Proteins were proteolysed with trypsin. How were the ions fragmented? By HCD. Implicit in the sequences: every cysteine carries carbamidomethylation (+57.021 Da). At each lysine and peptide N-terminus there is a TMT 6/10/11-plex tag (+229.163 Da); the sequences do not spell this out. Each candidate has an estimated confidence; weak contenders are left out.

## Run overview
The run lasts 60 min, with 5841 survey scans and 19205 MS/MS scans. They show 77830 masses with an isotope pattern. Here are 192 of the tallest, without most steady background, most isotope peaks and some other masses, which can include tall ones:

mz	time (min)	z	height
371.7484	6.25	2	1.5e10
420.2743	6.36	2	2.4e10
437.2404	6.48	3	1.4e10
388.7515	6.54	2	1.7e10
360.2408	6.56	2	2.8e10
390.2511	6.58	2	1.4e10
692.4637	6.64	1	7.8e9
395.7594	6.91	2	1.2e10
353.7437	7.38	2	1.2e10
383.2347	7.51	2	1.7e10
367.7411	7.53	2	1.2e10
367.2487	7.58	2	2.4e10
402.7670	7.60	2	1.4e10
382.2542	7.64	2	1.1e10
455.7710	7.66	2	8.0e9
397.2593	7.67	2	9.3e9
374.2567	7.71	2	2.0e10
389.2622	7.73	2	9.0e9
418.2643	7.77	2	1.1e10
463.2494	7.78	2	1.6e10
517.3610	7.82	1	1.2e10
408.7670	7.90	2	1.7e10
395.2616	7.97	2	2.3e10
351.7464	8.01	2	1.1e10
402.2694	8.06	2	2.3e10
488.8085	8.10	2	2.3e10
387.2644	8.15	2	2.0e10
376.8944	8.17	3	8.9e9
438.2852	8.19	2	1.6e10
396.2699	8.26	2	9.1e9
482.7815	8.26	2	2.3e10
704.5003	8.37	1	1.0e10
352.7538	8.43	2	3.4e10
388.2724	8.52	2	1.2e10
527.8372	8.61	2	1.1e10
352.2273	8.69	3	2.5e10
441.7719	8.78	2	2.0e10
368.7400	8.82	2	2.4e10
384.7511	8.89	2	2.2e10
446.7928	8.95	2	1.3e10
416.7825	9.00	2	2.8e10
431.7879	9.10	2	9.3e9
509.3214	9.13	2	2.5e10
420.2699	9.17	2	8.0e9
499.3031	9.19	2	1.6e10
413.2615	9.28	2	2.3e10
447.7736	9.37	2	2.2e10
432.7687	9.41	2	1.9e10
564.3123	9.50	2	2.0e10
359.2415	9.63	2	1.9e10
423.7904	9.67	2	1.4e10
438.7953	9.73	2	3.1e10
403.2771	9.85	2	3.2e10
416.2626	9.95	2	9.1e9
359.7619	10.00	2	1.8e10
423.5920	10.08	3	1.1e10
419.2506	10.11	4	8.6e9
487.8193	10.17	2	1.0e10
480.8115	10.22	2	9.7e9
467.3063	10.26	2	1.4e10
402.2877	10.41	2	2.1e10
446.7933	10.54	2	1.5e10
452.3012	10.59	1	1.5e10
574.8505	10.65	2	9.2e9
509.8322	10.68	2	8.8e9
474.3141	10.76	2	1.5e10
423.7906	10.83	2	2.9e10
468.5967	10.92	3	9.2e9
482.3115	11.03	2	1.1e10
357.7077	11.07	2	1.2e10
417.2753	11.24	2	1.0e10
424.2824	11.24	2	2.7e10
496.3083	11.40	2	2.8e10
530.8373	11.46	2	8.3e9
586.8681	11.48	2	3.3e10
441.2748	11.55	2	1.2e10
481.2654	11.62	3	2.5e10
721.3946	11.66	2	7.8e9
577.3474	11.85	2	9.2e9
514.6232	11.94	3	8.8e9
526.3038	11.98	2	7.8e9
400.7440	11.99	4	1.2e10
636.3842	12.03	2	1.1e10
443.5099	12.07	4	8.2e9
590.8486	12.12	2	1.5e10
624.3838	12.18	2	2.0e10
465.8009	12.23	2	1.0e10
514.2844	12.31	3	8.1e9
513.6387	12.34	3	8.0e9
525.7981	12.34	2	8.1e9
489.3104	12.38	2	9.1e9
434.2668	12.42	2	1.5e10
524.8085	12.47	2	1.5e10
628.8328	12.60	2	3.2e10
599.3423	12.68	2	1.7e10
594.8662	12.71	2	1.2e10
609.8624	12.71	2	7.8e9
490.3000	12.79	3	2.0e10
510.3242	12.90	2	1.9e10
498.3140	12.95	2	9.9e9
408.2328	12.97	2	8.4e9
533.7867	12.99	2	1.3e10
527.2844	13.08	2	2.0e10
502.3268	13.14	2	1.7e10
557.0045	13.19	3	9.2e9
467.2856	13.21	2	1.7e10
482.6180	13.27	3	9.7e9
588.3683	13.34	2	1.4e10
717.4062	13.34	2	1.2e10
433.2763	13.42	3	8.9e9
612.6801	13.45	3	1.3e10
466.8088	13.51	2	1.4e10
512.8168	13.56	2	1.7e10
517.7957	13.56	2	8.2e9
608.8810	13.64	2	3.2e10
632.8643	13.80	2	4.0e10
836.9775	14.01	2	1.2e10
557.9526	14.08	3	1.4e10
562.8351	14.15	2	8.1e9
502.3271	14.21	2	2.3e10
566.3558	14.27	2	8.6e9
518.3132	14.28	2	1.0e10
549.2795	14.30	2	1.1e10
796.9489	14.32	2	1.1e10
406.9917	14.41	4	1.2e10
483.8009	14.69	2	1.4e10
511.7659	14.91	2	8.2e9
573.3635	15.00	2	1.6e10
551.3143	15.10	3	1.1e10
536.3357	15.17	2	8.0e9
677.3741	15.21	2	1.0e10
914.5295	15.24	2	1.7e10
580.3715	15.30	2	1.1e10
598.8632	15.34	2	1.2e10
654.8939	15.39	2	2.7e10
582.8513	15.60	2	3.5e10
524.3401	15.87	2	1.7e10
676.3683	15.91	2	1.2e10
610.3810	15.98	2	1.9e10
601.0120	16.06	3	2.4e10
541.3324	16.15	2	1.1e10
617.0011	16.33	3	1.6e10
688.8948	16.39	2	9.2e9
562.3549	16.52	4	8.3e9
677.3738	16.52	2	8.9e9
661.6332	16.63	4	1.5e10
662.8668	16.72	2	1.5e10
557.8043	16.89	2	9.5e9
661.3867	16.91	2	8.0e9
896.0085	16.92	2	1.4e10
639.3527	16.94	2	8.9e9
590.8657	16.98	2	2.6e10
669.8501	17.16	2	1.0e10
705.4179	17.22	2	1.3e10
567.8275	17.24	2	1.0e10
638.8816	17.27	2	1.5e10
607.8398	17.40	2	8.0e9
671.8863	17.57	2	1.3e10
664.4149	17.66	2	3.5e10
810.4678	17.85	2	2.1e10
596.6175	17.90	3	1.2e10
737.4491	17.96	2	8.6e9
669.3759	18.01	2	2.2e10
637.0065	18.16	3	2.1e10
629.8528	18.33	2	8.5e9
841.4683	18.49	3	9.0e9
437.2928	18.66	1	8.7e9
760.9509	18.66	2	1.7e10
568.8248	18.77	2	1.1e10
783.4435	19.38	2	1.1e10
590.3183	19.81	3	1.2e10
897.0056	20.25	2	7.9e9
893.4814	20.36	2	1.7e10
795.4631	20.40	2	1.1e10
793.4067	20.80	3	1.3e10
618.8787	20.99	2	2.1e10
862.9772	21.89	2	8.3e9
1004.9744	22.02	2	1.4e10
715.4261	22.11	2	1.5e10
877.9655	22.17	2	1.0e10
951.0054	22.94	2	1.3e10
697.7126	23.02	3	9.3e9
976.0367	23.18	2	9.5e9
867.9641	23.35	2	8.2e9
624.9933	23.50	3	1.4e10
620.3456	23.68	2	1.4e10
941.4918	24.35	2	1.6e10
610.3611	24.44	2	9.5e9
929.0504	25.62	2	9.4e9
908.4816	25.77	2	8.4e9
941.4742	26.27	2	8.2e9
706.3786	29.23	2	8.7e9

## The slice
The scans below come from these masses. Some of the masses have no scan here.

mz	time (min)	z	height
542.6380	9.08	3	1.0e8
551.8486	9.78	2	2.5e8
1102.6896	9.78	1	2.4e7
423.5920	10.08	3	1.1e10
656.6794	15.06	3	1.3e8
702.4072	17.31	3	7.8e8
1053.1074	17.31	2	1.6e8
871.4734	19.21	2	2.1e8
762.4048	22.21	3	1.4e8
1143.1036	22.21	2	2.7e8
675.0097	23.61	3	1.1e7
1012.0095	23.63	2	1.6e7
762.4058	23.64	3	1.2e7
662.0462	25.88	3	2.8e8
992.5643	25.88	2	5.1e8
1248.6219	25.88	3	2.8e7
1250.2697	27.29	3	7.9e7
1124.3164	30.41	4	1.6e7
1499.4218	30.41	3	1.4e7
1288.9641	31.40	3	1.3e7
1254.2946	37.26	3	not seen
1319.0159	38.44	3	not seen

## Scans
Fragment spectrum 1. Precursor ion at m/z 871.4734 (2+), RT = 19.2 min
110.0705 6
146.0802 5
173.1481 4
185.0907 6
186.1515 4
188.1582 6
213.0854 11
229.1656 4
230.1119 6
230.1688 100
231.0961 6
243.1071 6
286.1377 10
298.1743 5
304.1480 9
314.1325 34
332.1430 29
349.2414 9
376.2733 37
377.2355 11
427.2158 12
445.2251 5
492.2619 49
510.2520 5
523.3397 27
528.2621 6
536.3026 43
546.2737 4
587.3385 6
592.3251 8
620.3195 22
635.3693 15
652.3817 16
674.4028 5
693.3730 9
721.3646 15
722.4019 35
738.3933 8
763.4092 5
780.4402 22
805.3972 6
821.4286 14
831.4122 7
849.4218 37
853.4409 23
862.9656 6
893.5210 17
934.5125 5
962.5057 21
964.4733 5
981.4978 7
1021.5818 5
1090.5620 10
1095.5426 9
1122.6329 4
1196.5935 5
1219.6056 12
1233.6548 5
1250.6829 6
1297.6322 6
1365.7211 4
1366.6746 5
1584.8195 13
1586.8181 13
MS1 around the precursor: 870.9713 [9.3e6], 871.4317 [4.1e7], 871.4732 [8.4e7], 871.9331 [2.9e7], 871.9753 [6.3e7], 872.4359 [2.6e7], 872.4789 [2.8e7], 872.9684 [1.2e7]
Annotation: {"int QT": 230.1119, "tag ion": 230.1688, "a1": 349.2414, "y1": 376.2733, "b1": 377.2355, "b2": 492.2619, "y2": 523.3397, "a3": 592.3251, "b3": 620.3195, "y3": 652.3817, "a4": 693.3730, "b4": 721.3646, "y4-NH3": 763.4092, "y4": 780.4402, "a5": 821.4286, "b5-H2O": 831.4122, "b5": 849.4218, "p-NH3++": 862.9656, "y5": 893.5210, "a6": 934.5125, "b6": 962.5057, "y6": 1021.5818, "b7": 1090.5620, "y7": 1122.6329, "b8": 1219.6056, "y8-NH3": 1233.6548, "y8": 1250.6829, "y9": 1365.7211, "b9": 1366.6746}
Sequence: FDQTQIQEFK
Certainty: 99%
Alternatives: none

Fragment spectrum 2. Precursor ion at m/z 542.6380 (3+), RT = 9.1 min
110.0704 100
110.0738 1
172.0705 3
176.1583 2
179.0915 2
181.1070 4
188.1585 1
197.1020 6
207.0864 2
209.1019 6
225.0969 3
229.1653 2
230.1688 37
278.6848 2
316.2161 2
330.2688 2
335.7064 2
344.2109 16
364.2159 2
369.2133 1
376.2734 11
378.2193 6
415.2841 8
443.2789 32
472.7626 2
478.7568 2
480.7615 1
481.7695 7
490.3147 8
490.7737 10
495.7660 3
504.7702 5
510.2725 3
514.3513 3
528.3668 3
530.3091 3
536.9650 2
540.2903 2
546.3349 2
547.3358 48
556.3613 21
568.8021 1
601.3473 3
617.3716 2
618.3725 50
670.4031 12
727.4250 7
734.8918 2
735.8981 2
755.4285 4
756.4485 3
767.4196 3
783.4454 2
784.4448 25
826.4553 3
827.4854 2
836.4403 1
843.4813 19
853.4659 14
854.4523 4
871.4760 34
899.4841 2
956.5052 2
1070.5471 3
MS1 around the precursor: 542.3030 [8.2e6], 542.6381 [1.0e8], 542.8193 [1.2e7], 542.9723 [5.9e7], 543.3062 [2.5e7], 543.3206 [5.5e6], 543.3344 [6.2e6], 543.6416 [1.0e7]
Annotation: {"tag ion": 230.1688, "a2": 316.2161, "y3++": 335.7064, "b2": 344.2109, "y1": 376.2734, "p-NH3+++": 536.9650, "y3": 670.4031, "b6": 727.4250, "y4-H2O": 767.4196, "y5": 899.4841, "b8": 956.5052}
Sequence: GGGVNINDFFK
Certainty: 80%
Alternatives: none

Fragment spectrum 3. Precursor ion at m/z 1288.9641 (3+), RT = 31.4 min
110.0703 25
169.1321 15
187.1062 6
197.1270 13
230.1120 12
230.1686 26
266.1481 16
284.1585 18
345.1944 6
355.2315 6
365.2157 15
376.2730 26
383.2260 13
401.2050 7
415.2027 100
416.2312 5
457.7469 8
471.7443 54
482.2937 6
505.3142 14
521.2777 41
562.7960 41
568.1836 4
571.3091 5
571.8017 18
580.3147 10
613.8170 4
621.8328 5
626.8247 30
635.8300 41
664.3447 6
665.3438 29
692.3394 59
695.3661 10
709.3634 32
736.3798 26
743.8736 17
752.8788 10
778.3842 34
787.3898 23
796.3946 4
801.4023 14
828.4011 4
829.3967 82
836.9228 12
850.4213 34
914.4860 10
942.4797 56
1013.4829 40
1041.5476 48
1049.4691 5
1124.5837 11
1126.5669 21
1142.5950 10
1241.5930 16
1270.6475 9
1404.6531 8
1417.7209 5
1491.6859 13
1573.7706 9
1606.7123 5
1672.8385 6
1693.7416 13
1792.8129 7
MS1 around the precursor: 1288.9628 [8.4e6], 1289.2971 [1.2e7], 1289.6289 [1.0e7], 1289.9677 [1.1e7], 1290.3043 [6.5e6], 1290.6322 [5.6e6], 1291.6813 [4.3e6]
Annotation: {"imm. H": 110.0703, "int VP-CO": 169.1321, "int SV": 187.1062, "int VP": 197.1270, "int TQ": 230.1120, "tag ion": 230.1686, "int SVP-H2O": 266.1481, "int SVP": 284.1585, "b1": 345.1944, "y1": 376.2730, "int SVPV": 383.2260, "b5++": 415.2027, "b2": 416.2312, "b6++": 471.7443, "int PVSVV": 482.2937, "y2": 505.3142, "b7++": 521.2777, "b8-H2O++": 562.7960, "b8++": 571.8017, "b9-H2O++": 626.8247, "b9++": 635.8300, "a4": 664.3447, "y3": 665.3438, "b4": 692.3394, "b10++": 709.3634, "y4": 736.3798, "b11-H2O++": 743.8736, "b11++": 752.8788, "b12-H2O++": 787.3898, "b12++": 796.3946, "a5": 801.4023, "b5": 829.3967, "b13-H2O++": 836.9228, "y5": 850.4213, "a6": 914.4860, "b6": 942.4797, "y6": 1013.4829, "b7": 1041.5476, "b8-H2O": 1124.5837, "y7": 1126.5669, "b8": 1142.5950, "y8": 1241.5930, "b9": 1270.6475, "y9": 1404.6531, "b10": 1417.7209, "y10": 1491.6859, "b12-H2O": 1573.7706, "y11": 1606.7123, "b13-H2O": 1672.8385, "y12": 1693.7416, "y13": 1792.8129}
Sequence: DAFEHIVTQFSSVPVSVVSDSYDIYNACEK
Certainty: 99%
Alternatives: none

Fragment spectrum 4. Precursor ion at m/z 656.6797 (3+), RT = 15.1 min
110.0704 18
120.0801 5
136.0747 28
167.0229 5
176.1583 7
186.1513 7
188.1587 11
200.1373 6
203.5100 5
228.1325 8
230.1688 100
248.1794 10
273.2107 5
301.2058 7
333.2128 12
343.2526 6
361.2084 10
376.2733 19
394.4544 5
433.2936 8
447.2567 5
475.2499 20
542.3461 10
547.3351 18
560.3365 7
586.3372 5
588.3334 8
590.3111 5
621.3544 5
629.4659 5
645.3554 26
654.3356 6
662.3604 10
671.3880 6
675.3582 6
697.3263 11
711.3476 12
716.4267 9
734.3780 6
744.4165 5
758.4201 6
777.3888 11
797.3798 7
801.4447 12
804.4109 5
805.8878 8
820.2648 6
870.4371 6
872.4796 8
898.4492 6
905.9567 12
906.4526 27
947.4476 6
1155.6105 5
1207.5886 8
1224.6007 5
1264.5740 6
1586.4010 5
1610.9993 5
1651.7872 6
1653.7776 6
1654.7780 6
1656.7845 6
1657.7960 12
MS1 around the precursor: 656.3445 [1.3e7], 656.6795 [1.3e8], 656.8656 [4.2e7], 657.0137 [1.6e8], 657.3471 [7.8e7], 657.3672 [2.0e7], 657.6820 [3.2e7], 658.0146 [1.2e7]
Annotation: {"imm. Y": 136.0747, "int VGA": 228.1325, "tag ion": 230.1688, "a1": 333.2128, "b1": 361.2084, "y1": 376.2733, "y2": 433.2936, "a2": 447.2567, "b2": 475.2499, "y3": 547.3351, "a3": 560.3365, "b3": 588.3334, "b4": 645.3554, "y4": 662.3604, "b11++": 711.3476, "a5": 716.4267, "b5": 744.4165, "y5": 777.3888, "b6": 801.4447, "y13++": 804.4109, "b7": 872.4796, "y9-NH3": 1207.5886, "y9": 1224.6007}
Sequence: MNLGVGAYRDDNGK
Certainty: 99%
Alternatives: none

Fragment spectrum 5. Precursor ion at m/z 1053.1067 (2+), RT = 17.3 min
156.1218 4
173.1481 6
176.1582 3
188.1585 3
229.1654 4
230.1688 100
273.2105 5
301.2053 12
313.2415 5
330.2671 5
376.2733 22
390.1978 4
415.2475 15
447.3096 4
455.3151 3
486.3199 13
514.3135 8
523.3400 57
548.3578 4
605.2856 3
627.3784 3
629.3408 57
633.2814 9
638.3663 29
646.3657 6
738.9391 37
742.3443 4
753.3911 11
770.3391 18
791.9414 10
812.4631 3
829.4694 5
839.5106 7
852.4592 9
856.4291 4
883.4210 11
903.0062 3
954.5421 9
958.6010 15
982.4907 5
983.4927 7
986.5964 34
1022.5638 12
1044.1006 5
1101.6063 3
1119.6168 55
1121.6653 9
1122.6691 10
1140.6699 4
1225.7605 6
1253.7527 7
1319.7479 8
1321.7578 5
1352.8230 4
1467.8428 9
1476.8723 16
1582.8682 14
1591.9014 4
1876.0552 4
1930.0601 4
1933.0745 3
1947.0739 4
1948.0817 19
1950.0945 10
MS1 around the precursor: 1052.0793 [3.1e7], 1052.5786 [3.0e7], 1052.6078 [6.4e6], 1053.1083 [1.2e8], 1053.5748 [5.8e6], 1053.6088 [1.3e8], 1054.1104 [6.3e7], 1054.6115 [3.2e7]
Annotation: {"tag ion": 230.1688, "a1": 273.2105, "b1": 301.2053, "y1": 376.2733, "b2": 415.2475, "int KP": 455.3151, "a3": 486.3199, "b3": 514.3135, "y2": 523.3400, "b8++": 627.3784, "b4": 629.3408, "y3": 638.3663, "y9++": 738.9391, "y4": 753.3911, "b11++": 791.9414, "y5": 852.4592, "y12++": 903.0062, "a5": 958.6010, "b5": 986.5964, "y7": 1022.5638, "p-H2O++": 1044.1006, "y8-H2O": 1101.6063, "y8": 1119.6168, "b7-H2O": 1122.6691, "b7": 1140.6699, "a8": 1225.7605, "b8": 1253.7527, "b9": 1352.8230, "b10": 1467.8428, "y9": 1476.8723, "b11": 1582.8682, "y10": 1591.9014}
Sequence: ANVDKPGLVDDFK
Certainty: 99%
Alternatives: none
Probably co-isolated: CNEHLVPVLTYTAK (2+), giving y2 447.3096, y3 548.3578, b3 633.2814, b4 770.3391, y5 812.4631, b5 883.4210, b6 982.4907, y8 1121.6653

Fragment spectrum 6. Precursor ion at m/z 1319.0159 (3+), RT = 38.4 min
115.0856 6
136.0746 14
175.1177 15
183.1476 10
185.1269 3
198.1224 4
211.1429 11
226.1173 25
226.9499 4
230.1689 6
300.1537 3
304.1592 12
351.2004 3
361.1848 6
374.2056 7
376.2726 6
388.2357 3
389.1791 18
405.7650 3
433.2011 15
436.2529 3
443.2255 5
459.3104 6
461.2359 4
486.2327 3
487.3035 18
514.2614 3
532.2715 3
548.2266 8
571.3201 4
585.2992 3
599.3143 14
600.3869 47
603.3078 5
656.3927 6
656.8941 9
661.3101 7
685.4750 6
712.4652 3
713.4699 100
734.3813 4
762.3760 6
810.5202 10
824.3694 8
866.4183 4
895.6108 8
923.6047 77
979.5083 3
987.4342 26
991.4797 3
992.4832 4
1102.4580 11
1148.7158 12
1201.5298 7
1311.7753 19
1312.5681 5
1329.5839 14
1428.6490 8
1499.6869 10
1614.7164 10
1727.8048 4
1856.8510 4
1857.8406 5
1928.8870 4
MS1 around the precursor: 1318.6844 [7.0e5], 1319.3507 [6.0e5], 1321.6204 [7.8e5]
Annotation: {"imm. Y": 136.0746, "y1": 175.1177, "int IP-CO": 183.1476, "int AL": 185.1269, "int PQ-CO": 198.1224, "int IP": 211.1429, "int PQ": 226.1173, "tag ion": 230.1689, "int LDA": 300.1537, "y2": 304.1592, "int YPL": 374.2056, "b2": 388.2357, "int PQY": 389.1791, "y3": 433.2011, "int PIPQ": 436.2529, "a3": 459.3104, "int PLYS": 461.2359, "int PQYP": 486.2327, "b3": 487.3035, "int PLYSA": 532.2715, "y4": 548.2266, "int PIPQY": 599.3143, "b4": 600.3869, "int PLYSAA": 603.3078, "y5": 661.3101, "a5": 685.4750, "b5": 713.4699, "int PQYPLY": 762.3760, "b6": 810.5202, "y6": 824.3694, "a7": 895.6108, "b7": 923.6047, "y7": 987.4342, "y8": 1102.4580, "b9": 1148.7158, "y9": 1201.5298, "b10": 1311.7753, "y10-NH3": 1312.5681, "y10": 1329.5839, "y11": 1428.6490, "y12": 1499.6869, "y13": 1614.7164, "y14": 1727.8048, "y15": 1856.8510, "y15 isotope": 1857.8406}
Sequence: TGVLIPIPQYPLYSAALAELDAVQVDYYLDEER selected as M+1
Certainty: 99%
Alternatives: none

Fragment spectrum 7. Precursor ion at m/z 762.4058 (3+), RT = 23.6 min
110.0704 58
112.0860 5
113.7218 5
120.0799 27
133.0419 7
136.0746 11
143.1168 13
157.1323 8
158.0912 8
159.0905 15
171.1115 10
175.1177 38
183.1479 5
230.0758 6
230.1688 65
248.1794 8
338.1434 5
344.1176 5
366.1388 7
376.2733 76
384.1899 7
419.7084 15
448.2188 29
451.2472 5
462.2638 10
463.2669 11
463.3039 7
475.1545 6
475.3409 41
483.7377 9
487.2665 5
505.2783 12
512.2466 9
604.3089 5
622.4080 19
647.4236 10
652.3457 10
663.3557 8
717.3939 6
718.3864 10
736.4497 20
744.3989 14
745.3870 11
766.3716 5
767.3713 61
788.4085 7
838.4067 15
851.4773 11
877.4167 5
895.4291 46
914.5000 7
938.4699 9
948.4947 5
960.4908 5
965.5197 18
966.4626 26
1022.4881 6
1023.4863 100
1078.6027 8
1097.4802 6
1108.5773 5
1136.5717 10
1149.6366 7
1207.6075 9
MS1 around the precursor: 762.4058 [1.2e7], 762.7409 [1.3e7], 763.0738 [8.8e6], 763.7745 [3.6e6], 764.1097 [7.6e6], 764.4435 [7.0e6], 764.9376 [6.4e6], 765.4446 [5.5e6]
Annotation: {"imm. F": 120.0799, "int GI-CO": 143.1168, "int GI": 171.1115, "int ND": 230.0758, "tag ion": 230.1688, "int NDN": 344.1176, "y1": 376.2733, "y2": 475.3409, "b3-H2O": 487.2665, "b3": 505.2783, "y3": 622.4080, "b4": 652.3457, "y4": 736.4497, "b5": 767.3713, "b6": 838.4067, "y5": 851.4773, "b7-H2O": 877.4167, "b7": 895.4291, "a8": 938.4699, "y6-NH3": 948.4947, "y6": 965.5197, "b8": 966.4626, "b9": 1023.4863, "y7": 1078.6027, "a10": 1108.5773, "b10": 1136.5717, "y8": 1149.6366, "b11": 1207.6075}
Sequence: SSTFDAGAGIALNDNFVK
Certainty: 99%
Alternatives: none

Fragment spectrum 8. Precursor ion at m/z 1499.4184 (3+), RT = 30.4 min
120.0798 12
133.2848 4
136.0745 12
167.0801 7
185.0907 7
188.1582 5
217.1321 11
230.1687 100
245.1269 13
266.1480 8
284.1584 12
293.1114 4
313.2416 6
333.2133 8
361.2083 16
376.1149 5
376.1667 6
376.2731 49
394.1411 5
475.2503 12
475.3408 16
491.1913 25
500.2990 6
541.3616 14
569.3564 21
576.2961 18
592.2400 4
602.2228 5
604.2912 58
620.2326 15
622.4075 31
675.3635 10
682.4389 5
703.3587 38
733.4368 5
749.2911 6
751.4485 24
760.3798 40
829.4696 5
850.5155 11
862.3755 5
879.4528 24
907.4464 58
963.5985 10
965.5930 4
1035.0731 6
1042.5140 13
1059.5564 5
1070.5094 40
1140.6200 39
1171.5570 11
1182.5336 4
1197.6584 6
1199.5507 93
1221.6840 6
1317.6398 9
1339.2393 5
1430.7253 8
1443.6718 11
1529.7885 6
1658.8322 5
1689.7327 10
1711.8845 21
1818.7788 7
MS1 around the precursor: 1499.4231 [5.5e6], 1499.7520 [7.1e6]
Annotation: {"imm. F": 120.0798, "imm. Y": 136.0745, "int PS-H2O": 167.0801, "int PS": 185.0907, "int PF-CO": 217.1321, "tag ion": 230.1687, "int PF": 245.1269, "int PSV-H2O": 266.1480, "int PSV": 284.1584, "int YE": 293.1114, "a1": 333.2133, "b1": 361.2083, "int MDE": 376.1149, "int PFM": 376.1667, "y1": 376.2731, "int FMD": 394.1411, "b2": 475.2503, "y2": 475.3408, "int PFMD": 491.1913, "int PNK": 569.3564, "a3": 576.2961, "b3": 604.2912, "int PFMDE": 620.2326, "y3": 622.4075, "a4": 675.3635, "int IPNK": 682.4389, "b4": 703.3587, "y4-H2O": 733.4368, "int PYTEEE": 749.2911, "y4": 751.4485, "b5": 760.3798, "int PNKPY": 829.4696, "y5": 850.5155, "a6": 879.4528, "b6": 907.4464, "y6": 963.5985, "y13++": 1035.0731, "a7": 1042.5140, "b7": 1070.5094, "y15++": 1140.6200, "a8": 1171.5570, "b8-NH3": 1182.5336, "b8": 1199.5507, "y8": 1221.6840, "b10": 1443.6718, "b12": 1689.7327, "y12": 1711.8845, "b13": 1818.7788}
Sequence: MNEVGFYEPFMDEPSVIPNKPYTEEELVEFVK selected as M+2
Certainty: 75%
Alternatives: MNEVGFYEPFMDEPSVIPN[Deamidated]KPYTEEELVEFVK selected as M+1 [20%]
Deamidation and a 13C precursor both add about 1 Da.

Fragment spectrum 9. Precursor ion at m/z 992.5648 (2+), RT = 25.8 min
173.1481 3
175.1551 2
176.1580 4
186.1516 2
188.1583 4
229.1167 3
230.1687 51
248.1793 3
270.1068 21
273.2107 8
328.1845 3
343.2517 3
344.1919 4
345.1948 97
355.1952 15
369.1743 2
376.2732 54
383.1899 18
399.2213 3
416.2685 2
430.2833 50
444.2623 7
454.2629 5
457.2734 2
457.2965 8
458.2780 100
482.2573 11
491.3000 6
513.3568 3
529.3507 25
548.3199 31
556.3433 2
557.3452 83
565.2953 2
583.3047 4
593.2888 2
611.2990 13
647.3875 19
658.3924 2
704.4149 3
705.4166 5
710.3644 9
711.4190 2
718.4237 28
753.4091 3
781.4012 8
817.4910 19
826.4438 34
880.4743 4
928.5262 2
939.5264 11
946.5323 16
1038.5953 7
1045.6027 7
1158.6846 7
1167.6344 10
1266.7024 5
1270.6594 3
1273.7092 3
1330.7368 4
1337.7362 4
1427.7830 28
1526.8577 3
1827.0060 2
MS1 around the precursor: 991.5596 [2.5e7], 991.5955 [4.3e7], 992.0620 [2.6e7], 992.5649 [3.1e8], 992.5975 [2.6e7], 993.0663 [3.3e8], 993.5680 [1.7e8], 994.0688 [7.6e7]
Annotation: {"int DI": 229.1167, "tag ion": 230.1687, "int PGD": 270.1068, "int DIV": 328.1845, "b1": 345.1948, "int VPGD": 369.1743, "y1": 376.2732, "int PGDI": 383.1899, "int VEVA": 399.2213, "a2": 430.2833, "b2": 458.2780, "int PGDIV": 482.2573, "y2": 491.3000, "a3": 529.3507, "y3": 548.3199, "b3": 557.3452, "int PGDIVE": 611.2990, "y4": 647.3875, "b5": 711.4190, "y5": 718.4237, "y6": 817.4910, "b6": 826.4438, "y7-H2O": 928.5262, "b7": 939.5264, "y7": 946.5323, "b8": 1038.5953, "y8": 1045.6027, "y9": 1158.6846, "b9": 1167.6344, "b10": 1266.7024, "y10": 1273.7092, "y11": 1330.7368, "b11": 1337.7362, "y12": 1427.7830, "y13": 1526.8577}
Sequence: DIVPGDIVEVAVGDK
Certainty: 99%
Alternatives: none

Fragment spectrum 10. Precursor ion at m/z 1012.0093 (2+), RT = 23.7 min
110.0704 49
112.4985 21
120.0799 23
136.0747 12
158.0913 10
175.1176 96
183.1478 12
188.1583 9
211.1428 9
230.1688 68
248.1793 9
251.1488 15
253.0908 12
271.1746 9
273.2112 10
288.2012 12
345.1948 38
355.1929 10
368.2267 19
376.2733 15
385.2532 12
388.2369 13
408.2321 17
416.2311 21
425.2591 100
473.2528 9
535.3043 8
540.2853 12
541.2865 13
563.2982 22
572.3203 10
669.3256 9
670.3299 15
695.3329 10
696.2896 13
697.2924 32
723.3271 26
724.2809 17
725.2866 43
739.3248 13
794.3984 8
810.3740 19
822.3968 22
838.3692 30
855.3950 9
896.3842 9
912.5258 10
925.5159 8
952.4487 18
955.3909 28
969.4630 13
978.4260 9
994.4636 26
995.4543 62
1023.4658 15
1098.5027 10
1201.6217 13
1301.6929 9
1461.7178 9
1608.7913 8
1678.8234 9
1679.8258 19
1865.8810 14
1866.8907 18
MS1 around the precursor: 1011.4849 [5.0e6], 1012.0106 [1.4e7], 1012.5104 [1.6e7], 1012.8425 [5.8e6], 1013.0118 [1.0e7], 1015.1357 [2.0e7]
Annotation: {"imm. F": 120.0799, "y1-NH3": 158.0913, "y1": 175.1176, "tag ion": 230.1688, "y2-NH3": 271.1746, "y2": 288.2012, "b1": 345.1948, "y3-NH3": 368.2267, "y3": 385.2532, "a2": 388.2369, "b2": 416.2311, "a3": 535.3043, "b3": 563.2982, "a4": 695.3329, "b4": 723.3271, "a5": 794.3984, "b5": 822.3968, "y8": 925.5159, "b6": 969.4630, "b7": 1098.5027, "y10": 1201.6217, "y14": 1678.8234}
Sequence: DAFCVFEQNQGLPLR
Certainty: 99%
Alternatives: none

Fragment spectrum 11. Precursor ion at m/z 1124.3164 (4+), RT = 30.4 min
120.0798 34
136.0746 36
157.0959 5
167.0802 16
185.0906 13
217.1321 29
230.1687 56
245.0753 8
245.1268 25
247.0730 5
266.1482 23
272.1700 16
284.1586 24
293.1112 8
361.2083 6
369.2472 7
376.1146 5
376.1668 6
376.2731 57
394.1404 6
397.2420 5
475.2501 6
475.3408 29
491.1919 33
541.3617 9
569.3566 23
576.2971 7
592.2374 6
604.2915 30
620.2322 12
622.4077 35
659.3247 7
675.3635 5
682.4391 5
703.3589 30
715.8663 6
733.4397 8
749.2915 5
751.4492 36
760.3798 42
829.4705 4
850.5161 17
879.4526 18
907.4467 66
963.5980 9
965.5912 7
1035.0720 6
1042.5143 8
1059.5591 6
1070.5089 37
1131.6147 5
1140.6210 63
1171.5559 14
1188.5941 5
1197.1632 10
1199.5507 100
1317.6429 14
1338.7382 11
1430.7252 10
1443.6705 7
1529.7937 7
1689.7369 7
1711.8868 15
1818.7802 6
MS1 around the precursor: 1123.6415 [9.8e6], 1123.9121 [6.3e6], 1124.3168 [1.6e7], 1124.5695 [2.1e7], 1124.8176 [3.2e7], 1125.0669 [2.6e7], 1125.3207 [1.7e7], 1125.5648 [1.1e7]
Annotation: {"imm. F": 120.0798, "imm. Y": 136.0746, "int VG": 157.0959, "int PS-H2O": 167.0802, "int PS": 185.0906, "int PF-CO": 217.1321, "tag ion": 230.1687, "int DE": 245.0753, "int PF": 245.1268, "int MD": 247.0730, "int PSV-H2O": 266.1482, "int PSV": 284.1586, "int YE": 293.1112, "b1": 361.2083, "int MDE": 376.1146, "int PFM": 376.1668, "y1": 376.2731, "int FMD": 394.1404, "int PSVI": 397.2420, "b2": 475.2501, "y2": 475.3408, "int PFMD": 491.1919, "int PNK": 569.3566, "a3": 576.2971, "b3": 604.2915, "int PFMDE": 620.2322, "y3": 622.4077, "a4": 675.3635, "int IPNK": 682.4391, "b4": 703.3589, "y4-H2O": 733.4397, "int PYTEEE": 749.2915, "y4": 751.4492, "b5": 760.3798, "int PNKPY": 829.4705, "y5": 850.5161, "a6": 879.4526, "b6": 907.4467, "y6": 963.5980, "y13++": 1035.0720, "a7": 1042.5143, "b7": 1070.5089, "y15-H2O++": 1131.6147, "y15++": 1140.6210, "a8": 1171.5559, "y16++": 1197.1632, "b8": 1199.5507, "y19++": 1338.7382, "b10": 1443.6705, "b12": 1689.7369, "y12": 1711.8868, "b13": 1818.7802}
Sequence: MNEVGFYEPFMDEPSVIPNKPYTEEELVEFVK
Certainty: 99%
Alternatives: none

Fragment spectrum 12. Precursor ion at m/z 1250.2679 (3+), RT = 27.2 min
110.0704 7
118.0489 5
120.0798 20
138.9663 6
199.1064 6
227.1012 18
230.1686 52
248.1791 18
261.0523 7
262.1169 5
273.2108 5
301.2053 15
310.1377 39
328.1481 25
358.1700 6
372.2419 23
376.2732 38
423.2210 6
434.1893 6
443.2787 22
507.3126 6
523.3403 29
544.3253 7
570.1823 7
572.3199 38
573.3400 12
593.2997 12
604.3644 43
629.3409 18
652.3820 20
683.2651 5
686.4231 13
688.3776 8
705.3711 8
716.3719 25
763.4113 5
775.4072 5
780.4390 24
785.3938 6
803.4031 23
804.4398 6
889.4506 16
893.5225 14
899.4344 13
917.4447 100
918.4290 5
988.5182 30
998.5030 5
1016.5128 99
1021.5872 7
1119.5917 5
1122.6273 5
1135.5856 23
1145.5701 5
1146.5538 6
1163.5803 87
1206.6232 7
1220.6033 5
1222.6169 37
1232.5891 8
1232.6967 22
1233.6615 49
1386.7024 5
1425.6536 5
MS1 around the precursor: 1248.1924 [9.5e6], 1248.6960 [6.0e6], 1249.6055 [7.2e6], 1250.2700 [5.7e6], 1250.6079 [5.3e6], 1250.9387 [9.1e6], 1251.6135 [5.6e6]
Annotation: {"imm. H": 110.0704, "tag ion": 230.1686, "b3": 573.3400, "y5": 593.2997, "b4": 686.4231, "y15-H2O++": 918.4290, "y12": 1425.6536}
Sequence: LTEIPSVLGEELPACGQHYWETTVTDSPAYR
Certainty: 50%
Alternatives: none

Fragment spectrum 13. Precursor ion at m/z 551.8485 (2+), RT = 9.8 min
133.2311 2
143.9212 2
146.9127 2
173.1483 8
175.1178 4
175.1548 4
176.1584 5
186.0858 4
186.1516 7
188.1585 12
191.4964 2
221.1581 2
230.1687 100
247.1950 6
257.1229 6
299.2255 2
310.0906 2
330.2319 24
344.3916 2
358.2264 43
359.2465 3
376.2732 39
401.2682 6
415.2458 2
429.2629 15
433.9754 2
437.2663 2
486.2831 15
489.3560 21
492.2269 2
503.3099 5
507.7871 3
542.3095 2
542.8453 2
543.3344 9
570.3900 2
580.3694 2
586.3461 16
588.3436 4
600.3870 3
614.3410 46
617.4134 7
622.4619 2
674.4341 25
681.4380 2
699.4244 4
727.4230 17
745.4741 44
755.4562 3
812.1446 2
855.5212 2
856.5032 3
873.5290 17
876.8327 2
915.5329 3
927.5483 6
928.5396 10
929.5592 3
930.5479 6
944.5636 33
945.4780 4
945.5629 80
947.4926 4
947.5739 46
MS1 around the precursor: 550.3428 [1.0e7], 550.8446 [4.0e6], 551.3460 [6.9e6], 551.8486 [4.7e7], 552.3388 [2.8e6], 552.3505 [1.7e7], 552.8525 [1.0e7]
Annotation: {"tag ion": 230.1687, "int GAAG": 257.1229, "a1": 330.2319, "b1": 358.2264, "y1-NH3": 359.2465, "y1": 376.2732, "b2": 415.2458, "b3": 486.2831, "y2": 489.3560, "p-H2O++": 542.8453, "p-NH3++": 543.3344, "a5": 586.3461, "y4-NH3": 600.3870, "b5": 614.3410, "y4": 617.4134, "a6": 699.4244, "b6": 727.4230, "y6": 745.4741}
Sequence: QGAAGLK
Certainty: 90%
Alternatives: none

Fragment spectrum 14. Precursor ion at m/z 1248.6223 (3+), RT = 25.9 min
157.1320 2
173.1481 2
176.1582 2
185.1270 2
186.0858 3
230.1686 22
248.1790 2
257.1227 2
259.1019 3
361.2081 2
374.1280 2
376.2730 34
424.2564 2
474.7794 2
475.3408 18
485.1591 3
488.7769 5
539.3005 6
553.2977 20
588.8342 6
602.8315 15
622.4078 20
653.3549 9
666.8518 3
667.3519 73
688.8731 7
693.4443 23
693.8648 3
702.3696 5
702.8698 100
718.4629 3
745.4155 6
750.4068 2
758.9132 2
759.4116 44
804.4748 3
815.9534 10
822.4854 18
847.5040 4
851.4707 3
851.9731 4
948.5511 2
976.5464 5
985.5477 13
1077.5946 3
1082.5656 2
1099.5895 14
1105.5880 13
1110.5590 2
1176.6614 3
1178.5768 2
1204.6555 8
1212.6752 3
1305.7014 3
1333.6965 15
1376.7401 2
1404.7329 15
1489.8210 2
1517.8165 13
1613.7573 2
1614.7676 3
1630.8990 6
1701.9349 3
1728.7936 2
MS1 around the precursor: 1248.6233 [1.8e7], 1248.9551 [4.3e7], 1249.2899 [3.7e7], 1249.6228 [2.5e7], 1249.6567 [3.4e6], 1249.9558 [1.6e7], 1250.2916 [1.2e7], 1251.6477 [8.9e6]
Annotation: {"int AL-CO": 157.1320, "int AL": 185.1270, "int GQ": 186.0858, "tag ion": 230.1686, "int AGQ": 257.1227, "b1": 361.2081, "y1": 376.2730, "b3++": 424.2564, "y2": 475.3408, "b4++": 488.7769, "b5++": 553.2977, "b6++": 602.8315, "y3": 622.4078, "b7++": 667.3519, "y4": 693.4443, "b8-H2O++": 693.8648, "b8++": 702.8698, "b2": 718.4629, "b9-H2O++": 750.4068, "b9++": 759.4116, "y5-H2O": 804.4748, "b10++": 815.9534, "y5": 822.4854, "b3": 847.5040, "b11++": 851.4707, "b11++ isotope": 851.9731, "a4": 948.5511, "b4": 976.5464, "y6": 985.5477, "a5": 1077.5946, "y7-NH3": 1082.5656, "y7": 1099.5895, "b5": 1105.5880, "a6": 1176.6614, "b6": 1204.6555, "y8": 1212.6752, "a7": 1305.7014, "b7": 1333.6965, "a8": 1376.7401, "b8": 1404.7329, "a9": 1489.8210, "b9": 1517.8165, "y12": 1613.7573, "y12 isotope": 1614.7676, "b10": 1630.8990, "b11": 1701.9349, "y13": 1728.7936}
Sequence: MKEEEVEALLAGQEDSN[Ammonia-loss]GCINYEAFVK
Certainty: 70%
Alternatives: none

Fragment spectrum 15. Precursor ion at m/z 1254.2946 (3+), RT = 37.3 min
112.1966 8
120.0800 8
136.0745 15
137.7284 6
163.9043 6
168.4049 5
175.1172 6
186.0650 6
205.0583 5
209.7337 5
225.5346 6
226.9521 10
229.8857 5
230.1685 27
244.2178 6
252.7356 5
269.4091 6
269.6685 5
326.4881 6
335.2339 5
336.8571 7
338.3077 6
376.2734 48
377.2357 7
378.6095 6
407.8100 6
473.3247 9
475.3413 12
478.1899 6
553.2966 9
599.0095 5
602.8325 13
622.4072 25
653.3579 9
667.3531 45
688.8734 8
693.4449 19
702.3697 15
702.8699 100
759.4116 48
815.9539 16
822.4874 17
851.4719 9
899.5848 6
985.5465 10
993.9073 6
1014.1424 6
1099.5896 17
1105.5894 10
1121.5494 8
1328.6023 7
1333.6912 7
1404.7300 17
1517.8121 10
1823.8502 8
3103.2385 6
Annotation: {"imm. F": 120.0800, "imm. Y": 136.0745, "tag ion": 230.1685, "y1": 376.2734, "y2": 475.3413, "int NYEA": 478.1899, "b5++": 553.2966, "b6++": 602.8325, "y3": 622.4072, "b7++": 667.3531, "y4": 693.4449, "b8++": 702.8699, "b9++": 759.4116, "b10++": 815.9539, "y5": 822.4874, "b11++": 851.4719, "y6": 985.5465, "y7": 1099.5896, "b5": 1105.5894, "b7": 1333.6912, "b8": 1404.7300, "b9": 1517.8121}
Sequence: MKEEEVEALLAGQEDSNGCINYEAFVK
Certainty: 99%
Alternatives: none

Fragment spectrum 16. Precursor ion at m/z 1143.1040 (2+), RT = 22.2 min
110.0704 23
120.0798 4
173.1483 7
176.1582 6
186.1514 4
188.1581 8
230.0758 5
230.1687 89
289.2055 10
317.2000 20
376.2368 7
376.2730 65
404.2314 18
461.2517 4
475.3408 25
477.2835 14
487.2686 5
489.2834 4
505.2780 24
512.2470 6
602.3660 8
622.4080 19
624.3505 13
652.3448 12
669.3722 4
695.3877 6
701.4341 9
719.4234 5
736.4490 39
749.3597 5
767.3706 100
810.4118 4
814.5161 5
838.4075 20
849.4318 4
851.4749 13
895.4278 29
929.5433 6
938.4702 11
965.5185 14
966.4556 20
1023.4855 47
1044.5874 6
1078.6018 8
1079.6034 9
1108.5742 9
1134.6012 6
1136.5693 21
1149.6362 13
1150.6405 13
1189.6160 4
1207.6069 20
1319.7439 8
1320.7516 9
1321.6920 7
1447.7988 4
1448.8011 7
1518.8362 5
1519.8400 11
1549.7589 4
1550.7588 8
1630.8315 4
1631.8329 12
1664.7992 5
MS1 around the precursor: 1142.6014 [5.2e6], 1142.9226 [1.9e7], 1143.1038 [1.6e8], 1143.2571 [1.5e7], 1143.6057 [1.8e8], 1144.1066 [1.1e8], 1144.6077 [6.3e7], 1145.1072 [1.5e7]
Same neutral mass as scan 7, at another charge. Shared peaks include scan 7's y1, y2, y3, y4, y5, y6, y7 and y8.
Annotation: {"imm. F": 120.0798, "int ND": 230.0758, "tag ion": 230.1687, "a1": 289.2055, "b1": 317.2000, "a2": 376.2368, "y1": 376.2730, "b2": 404.2314, "y2": 475.3408, "a3": 477.2835, "b3-H2O": 487.2686, "b3": 505.2780, "y3": 622.4080, "a4": 624.3505, "b4": 652.3448, "y4-NH3": 719.4234, "y4": 736.4490, "b5-H2O": 749.3597, "b5": 767.3706, "a6": 810.4118, "b6": 838.4075, "y5": 851.4749, "b7": 895.4278, "y6": 965.5185, "b9": 1023.4855, "y7": 1078.6018, "y7 isotope": 1079.6034, "a10": 1108.5742, "b10": 1136.5693, "y8": 1149.6362, "y8 isotope": 1150.6405, "b11": 1207.6069, "y10": 1319.7439, "y10 isotope": 1320.7516, "y12": 1447.7988, "y12 isotope": 1448.8011, "y13": 1518.8362, "b14": 1549.7589, "b14 isotope": 1550.7588}
Sequence: SSTFDAGAGIALNDNFVK
Certainty: 99%
Alternatives: none

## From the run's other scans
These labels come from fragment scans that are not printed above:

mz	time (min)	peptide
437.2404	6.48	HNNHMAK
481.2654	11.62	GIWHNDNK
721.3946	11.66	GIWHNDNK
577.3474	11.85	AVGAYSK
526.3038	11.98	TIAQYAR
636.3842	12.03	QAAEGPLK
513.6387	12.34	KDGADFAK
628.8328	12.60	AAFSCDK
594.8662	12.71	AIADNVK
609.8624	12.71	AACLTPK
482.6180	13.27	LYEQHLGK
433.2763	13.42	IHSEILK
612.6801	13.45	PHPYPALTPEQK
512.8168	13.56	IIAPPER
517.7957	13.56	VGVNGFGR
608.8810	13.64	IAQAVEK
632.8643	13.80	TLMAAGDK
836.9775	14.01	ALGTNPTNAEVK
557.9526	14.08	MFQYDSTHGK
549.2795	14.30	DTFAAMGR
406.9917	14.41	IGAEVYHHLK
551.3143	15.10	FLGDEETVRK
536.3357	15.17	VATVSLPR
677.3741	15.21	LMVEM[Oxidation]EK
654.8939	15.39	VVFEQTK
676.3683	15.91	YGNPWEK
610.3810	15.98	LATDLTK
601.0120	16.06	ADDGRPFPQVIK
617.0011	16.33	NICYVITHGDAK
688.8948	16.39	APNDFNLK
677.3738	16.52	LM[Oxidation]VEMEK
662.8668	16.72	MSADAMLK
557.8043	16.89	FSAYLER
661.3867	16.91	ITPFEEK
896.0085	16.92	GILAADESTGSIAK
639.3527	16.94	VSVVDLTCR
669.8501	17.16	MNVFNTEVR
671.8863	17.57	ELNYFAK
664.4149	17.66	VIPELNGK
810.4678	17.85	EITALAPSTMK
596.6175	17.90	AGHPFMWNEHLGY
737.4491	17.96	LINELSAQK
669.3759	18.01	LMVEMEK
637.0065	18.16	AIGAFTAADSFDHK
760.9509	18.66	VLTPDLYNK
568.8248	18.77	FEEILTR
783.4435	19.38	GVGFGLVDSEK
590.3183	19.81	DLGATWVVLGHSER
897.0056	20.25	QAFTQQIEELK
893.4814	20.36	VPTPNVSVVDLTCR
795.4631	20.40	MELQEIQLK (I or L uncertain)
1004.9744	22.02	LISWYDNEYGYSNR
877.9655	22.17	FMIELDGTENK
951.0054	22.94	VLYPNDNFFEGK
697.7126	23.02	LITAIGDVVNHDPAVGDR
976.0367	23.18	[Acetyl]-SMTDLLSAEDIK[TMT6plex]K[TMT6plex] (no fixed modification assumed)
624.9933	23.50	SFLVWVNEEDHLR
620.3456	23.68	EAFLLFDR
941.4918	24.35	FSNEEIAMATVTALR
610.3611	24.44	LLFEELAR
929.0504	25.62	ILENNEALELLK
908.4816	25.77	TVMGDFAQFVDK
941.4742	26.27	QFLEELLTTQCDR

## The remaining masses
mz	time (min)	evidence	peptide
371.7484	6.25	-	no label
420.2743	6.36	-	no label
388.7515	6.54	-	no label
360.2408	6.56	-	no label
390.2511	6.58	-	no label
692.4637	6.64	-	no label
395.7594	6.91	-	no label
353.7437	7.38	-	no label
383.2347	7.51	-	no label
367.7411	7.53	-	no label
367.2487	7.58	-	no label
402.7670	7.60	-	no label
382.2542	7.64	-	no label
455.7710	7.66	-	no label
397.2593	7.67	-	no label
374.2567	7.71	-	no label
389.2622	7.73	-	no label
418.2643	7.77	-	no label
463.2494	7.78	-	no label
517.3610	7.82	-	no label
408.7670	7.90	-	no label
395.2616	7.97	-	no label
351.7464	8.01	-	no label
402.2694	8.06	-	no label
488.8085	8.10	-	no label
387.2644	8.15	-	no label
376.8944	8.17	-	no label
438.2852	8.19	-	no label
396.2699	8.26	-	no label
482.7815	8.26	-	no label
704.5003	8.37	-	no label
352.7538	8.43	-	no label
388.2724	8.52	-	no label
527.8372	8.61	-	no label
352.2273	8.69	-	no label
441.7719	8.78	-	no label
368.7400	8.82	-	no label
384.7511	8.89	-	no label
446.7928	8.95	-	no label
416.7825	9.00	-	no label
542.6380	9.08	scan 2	GGGVNINDFFK (uncertain)
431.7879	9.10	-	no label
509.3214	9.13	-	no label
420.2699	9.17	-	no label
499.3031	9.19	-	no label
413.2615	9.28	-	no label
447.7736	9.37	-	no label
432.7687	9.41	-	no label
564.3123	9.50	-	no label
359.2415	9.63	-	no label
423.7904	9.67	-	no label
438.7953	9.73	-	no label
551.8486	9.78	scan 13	QGAAGLK
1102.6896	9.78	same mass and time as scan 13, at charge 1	QGAAGLK
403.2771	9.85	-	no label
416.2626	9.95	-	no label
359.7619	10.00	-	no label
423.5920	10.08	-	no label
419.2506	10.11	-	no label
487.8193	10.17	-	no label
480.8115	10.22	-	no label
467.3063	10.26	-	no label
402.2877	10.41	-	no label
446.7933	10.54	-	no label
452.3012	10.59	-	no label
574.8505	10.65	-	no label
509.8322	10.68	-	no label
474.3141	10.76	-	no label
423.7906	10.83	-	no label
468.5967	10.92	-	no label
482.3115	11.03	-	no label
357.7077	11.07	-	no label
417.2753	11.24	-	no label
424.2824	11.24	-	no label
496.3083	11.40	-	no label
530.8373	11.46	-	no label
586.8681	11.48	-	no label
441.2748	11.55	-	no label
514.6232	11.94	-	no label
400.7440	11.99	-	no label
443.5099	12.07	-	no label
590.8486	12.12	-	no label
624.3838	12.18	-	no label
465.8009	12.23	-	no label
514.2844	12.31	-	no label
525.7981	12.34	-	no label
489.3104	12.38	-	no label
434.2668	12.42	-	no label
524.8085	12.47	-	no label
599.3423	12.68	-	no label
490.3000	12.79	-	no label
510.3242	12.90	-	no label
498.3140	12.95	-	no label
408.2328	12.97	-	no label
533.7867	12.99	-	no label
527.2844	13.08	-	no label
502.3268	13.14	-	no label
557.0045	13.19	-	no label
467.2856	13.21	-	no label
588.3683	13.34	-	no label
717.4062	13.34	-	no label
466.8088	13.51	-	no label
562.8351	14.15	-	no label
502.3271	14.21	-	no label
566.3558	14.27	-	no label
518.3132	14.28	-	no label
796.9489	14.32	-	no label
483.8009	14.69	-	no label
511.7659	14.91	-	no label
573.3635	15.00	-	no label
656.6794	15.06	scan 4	MNLGVGAYRDDNGK
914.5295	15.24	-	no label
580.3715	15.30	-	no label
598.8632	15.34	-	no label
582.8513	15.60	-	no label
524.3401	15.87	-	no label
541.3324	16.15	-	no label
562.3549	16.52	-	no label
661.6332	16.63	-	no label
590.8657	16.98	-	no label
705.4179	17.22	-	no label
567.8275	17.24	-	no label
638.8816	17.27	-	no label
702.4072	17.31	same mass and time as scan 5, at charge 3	ANVDKPGLVDDFK
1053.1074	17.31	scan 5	ANVDKPGLVDDFK
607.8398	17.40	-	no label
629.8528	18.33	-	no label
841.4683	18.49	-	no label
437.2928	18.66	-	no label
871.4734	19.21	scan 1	FDQTQIQEFK
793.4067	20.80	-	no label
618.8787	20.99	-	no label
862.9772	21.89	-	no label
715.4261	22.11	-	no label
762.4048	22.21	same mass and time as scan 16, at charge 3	SSTFDAGAGIALNDNFVK
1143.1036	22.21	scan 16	SSTFDAGAGIALNDNFVK
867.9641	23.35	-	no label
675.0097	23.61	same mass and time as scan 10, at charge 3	DAFCVFEQNQGLPLR
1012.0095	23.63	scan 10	DAFCVFEQNQGLPLR
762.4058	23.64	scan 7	SSTFDAGAGIALNDNFVK
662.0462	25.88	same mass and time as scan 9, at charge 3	DIVPGDIVEVAVGDK
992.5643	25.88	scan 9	DIVPGDIVEVAVGDK
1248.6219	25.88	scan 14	MKEEEVEALLAGQEDSN[Ammonia-loss]GCINYEAFVK (uncertain)
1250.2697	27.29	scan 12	LTEIPSVLGEELPACGQHYWETTVTDSPAYR (uncertain)
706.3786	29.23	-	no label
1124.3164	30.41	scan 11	MNEVGFYEPFMDEPSVIPNKPYTEEELVEFVK
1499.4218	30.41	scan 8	MNEVGFYEPFMDEPSVIPNKPYTEEELVEFVK selected as M+2 (uncertain)
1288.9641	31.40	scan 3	DAFEHIVTQFSSVPVSVVSDSYDIYNACEK
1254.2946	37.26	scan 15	MKEEEVEALLAGQEDSNGCINYEAFVK
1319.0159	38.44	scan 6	TGVLIPIPQYPLYSAALAELDAVQVDYYLDEER selected as M+1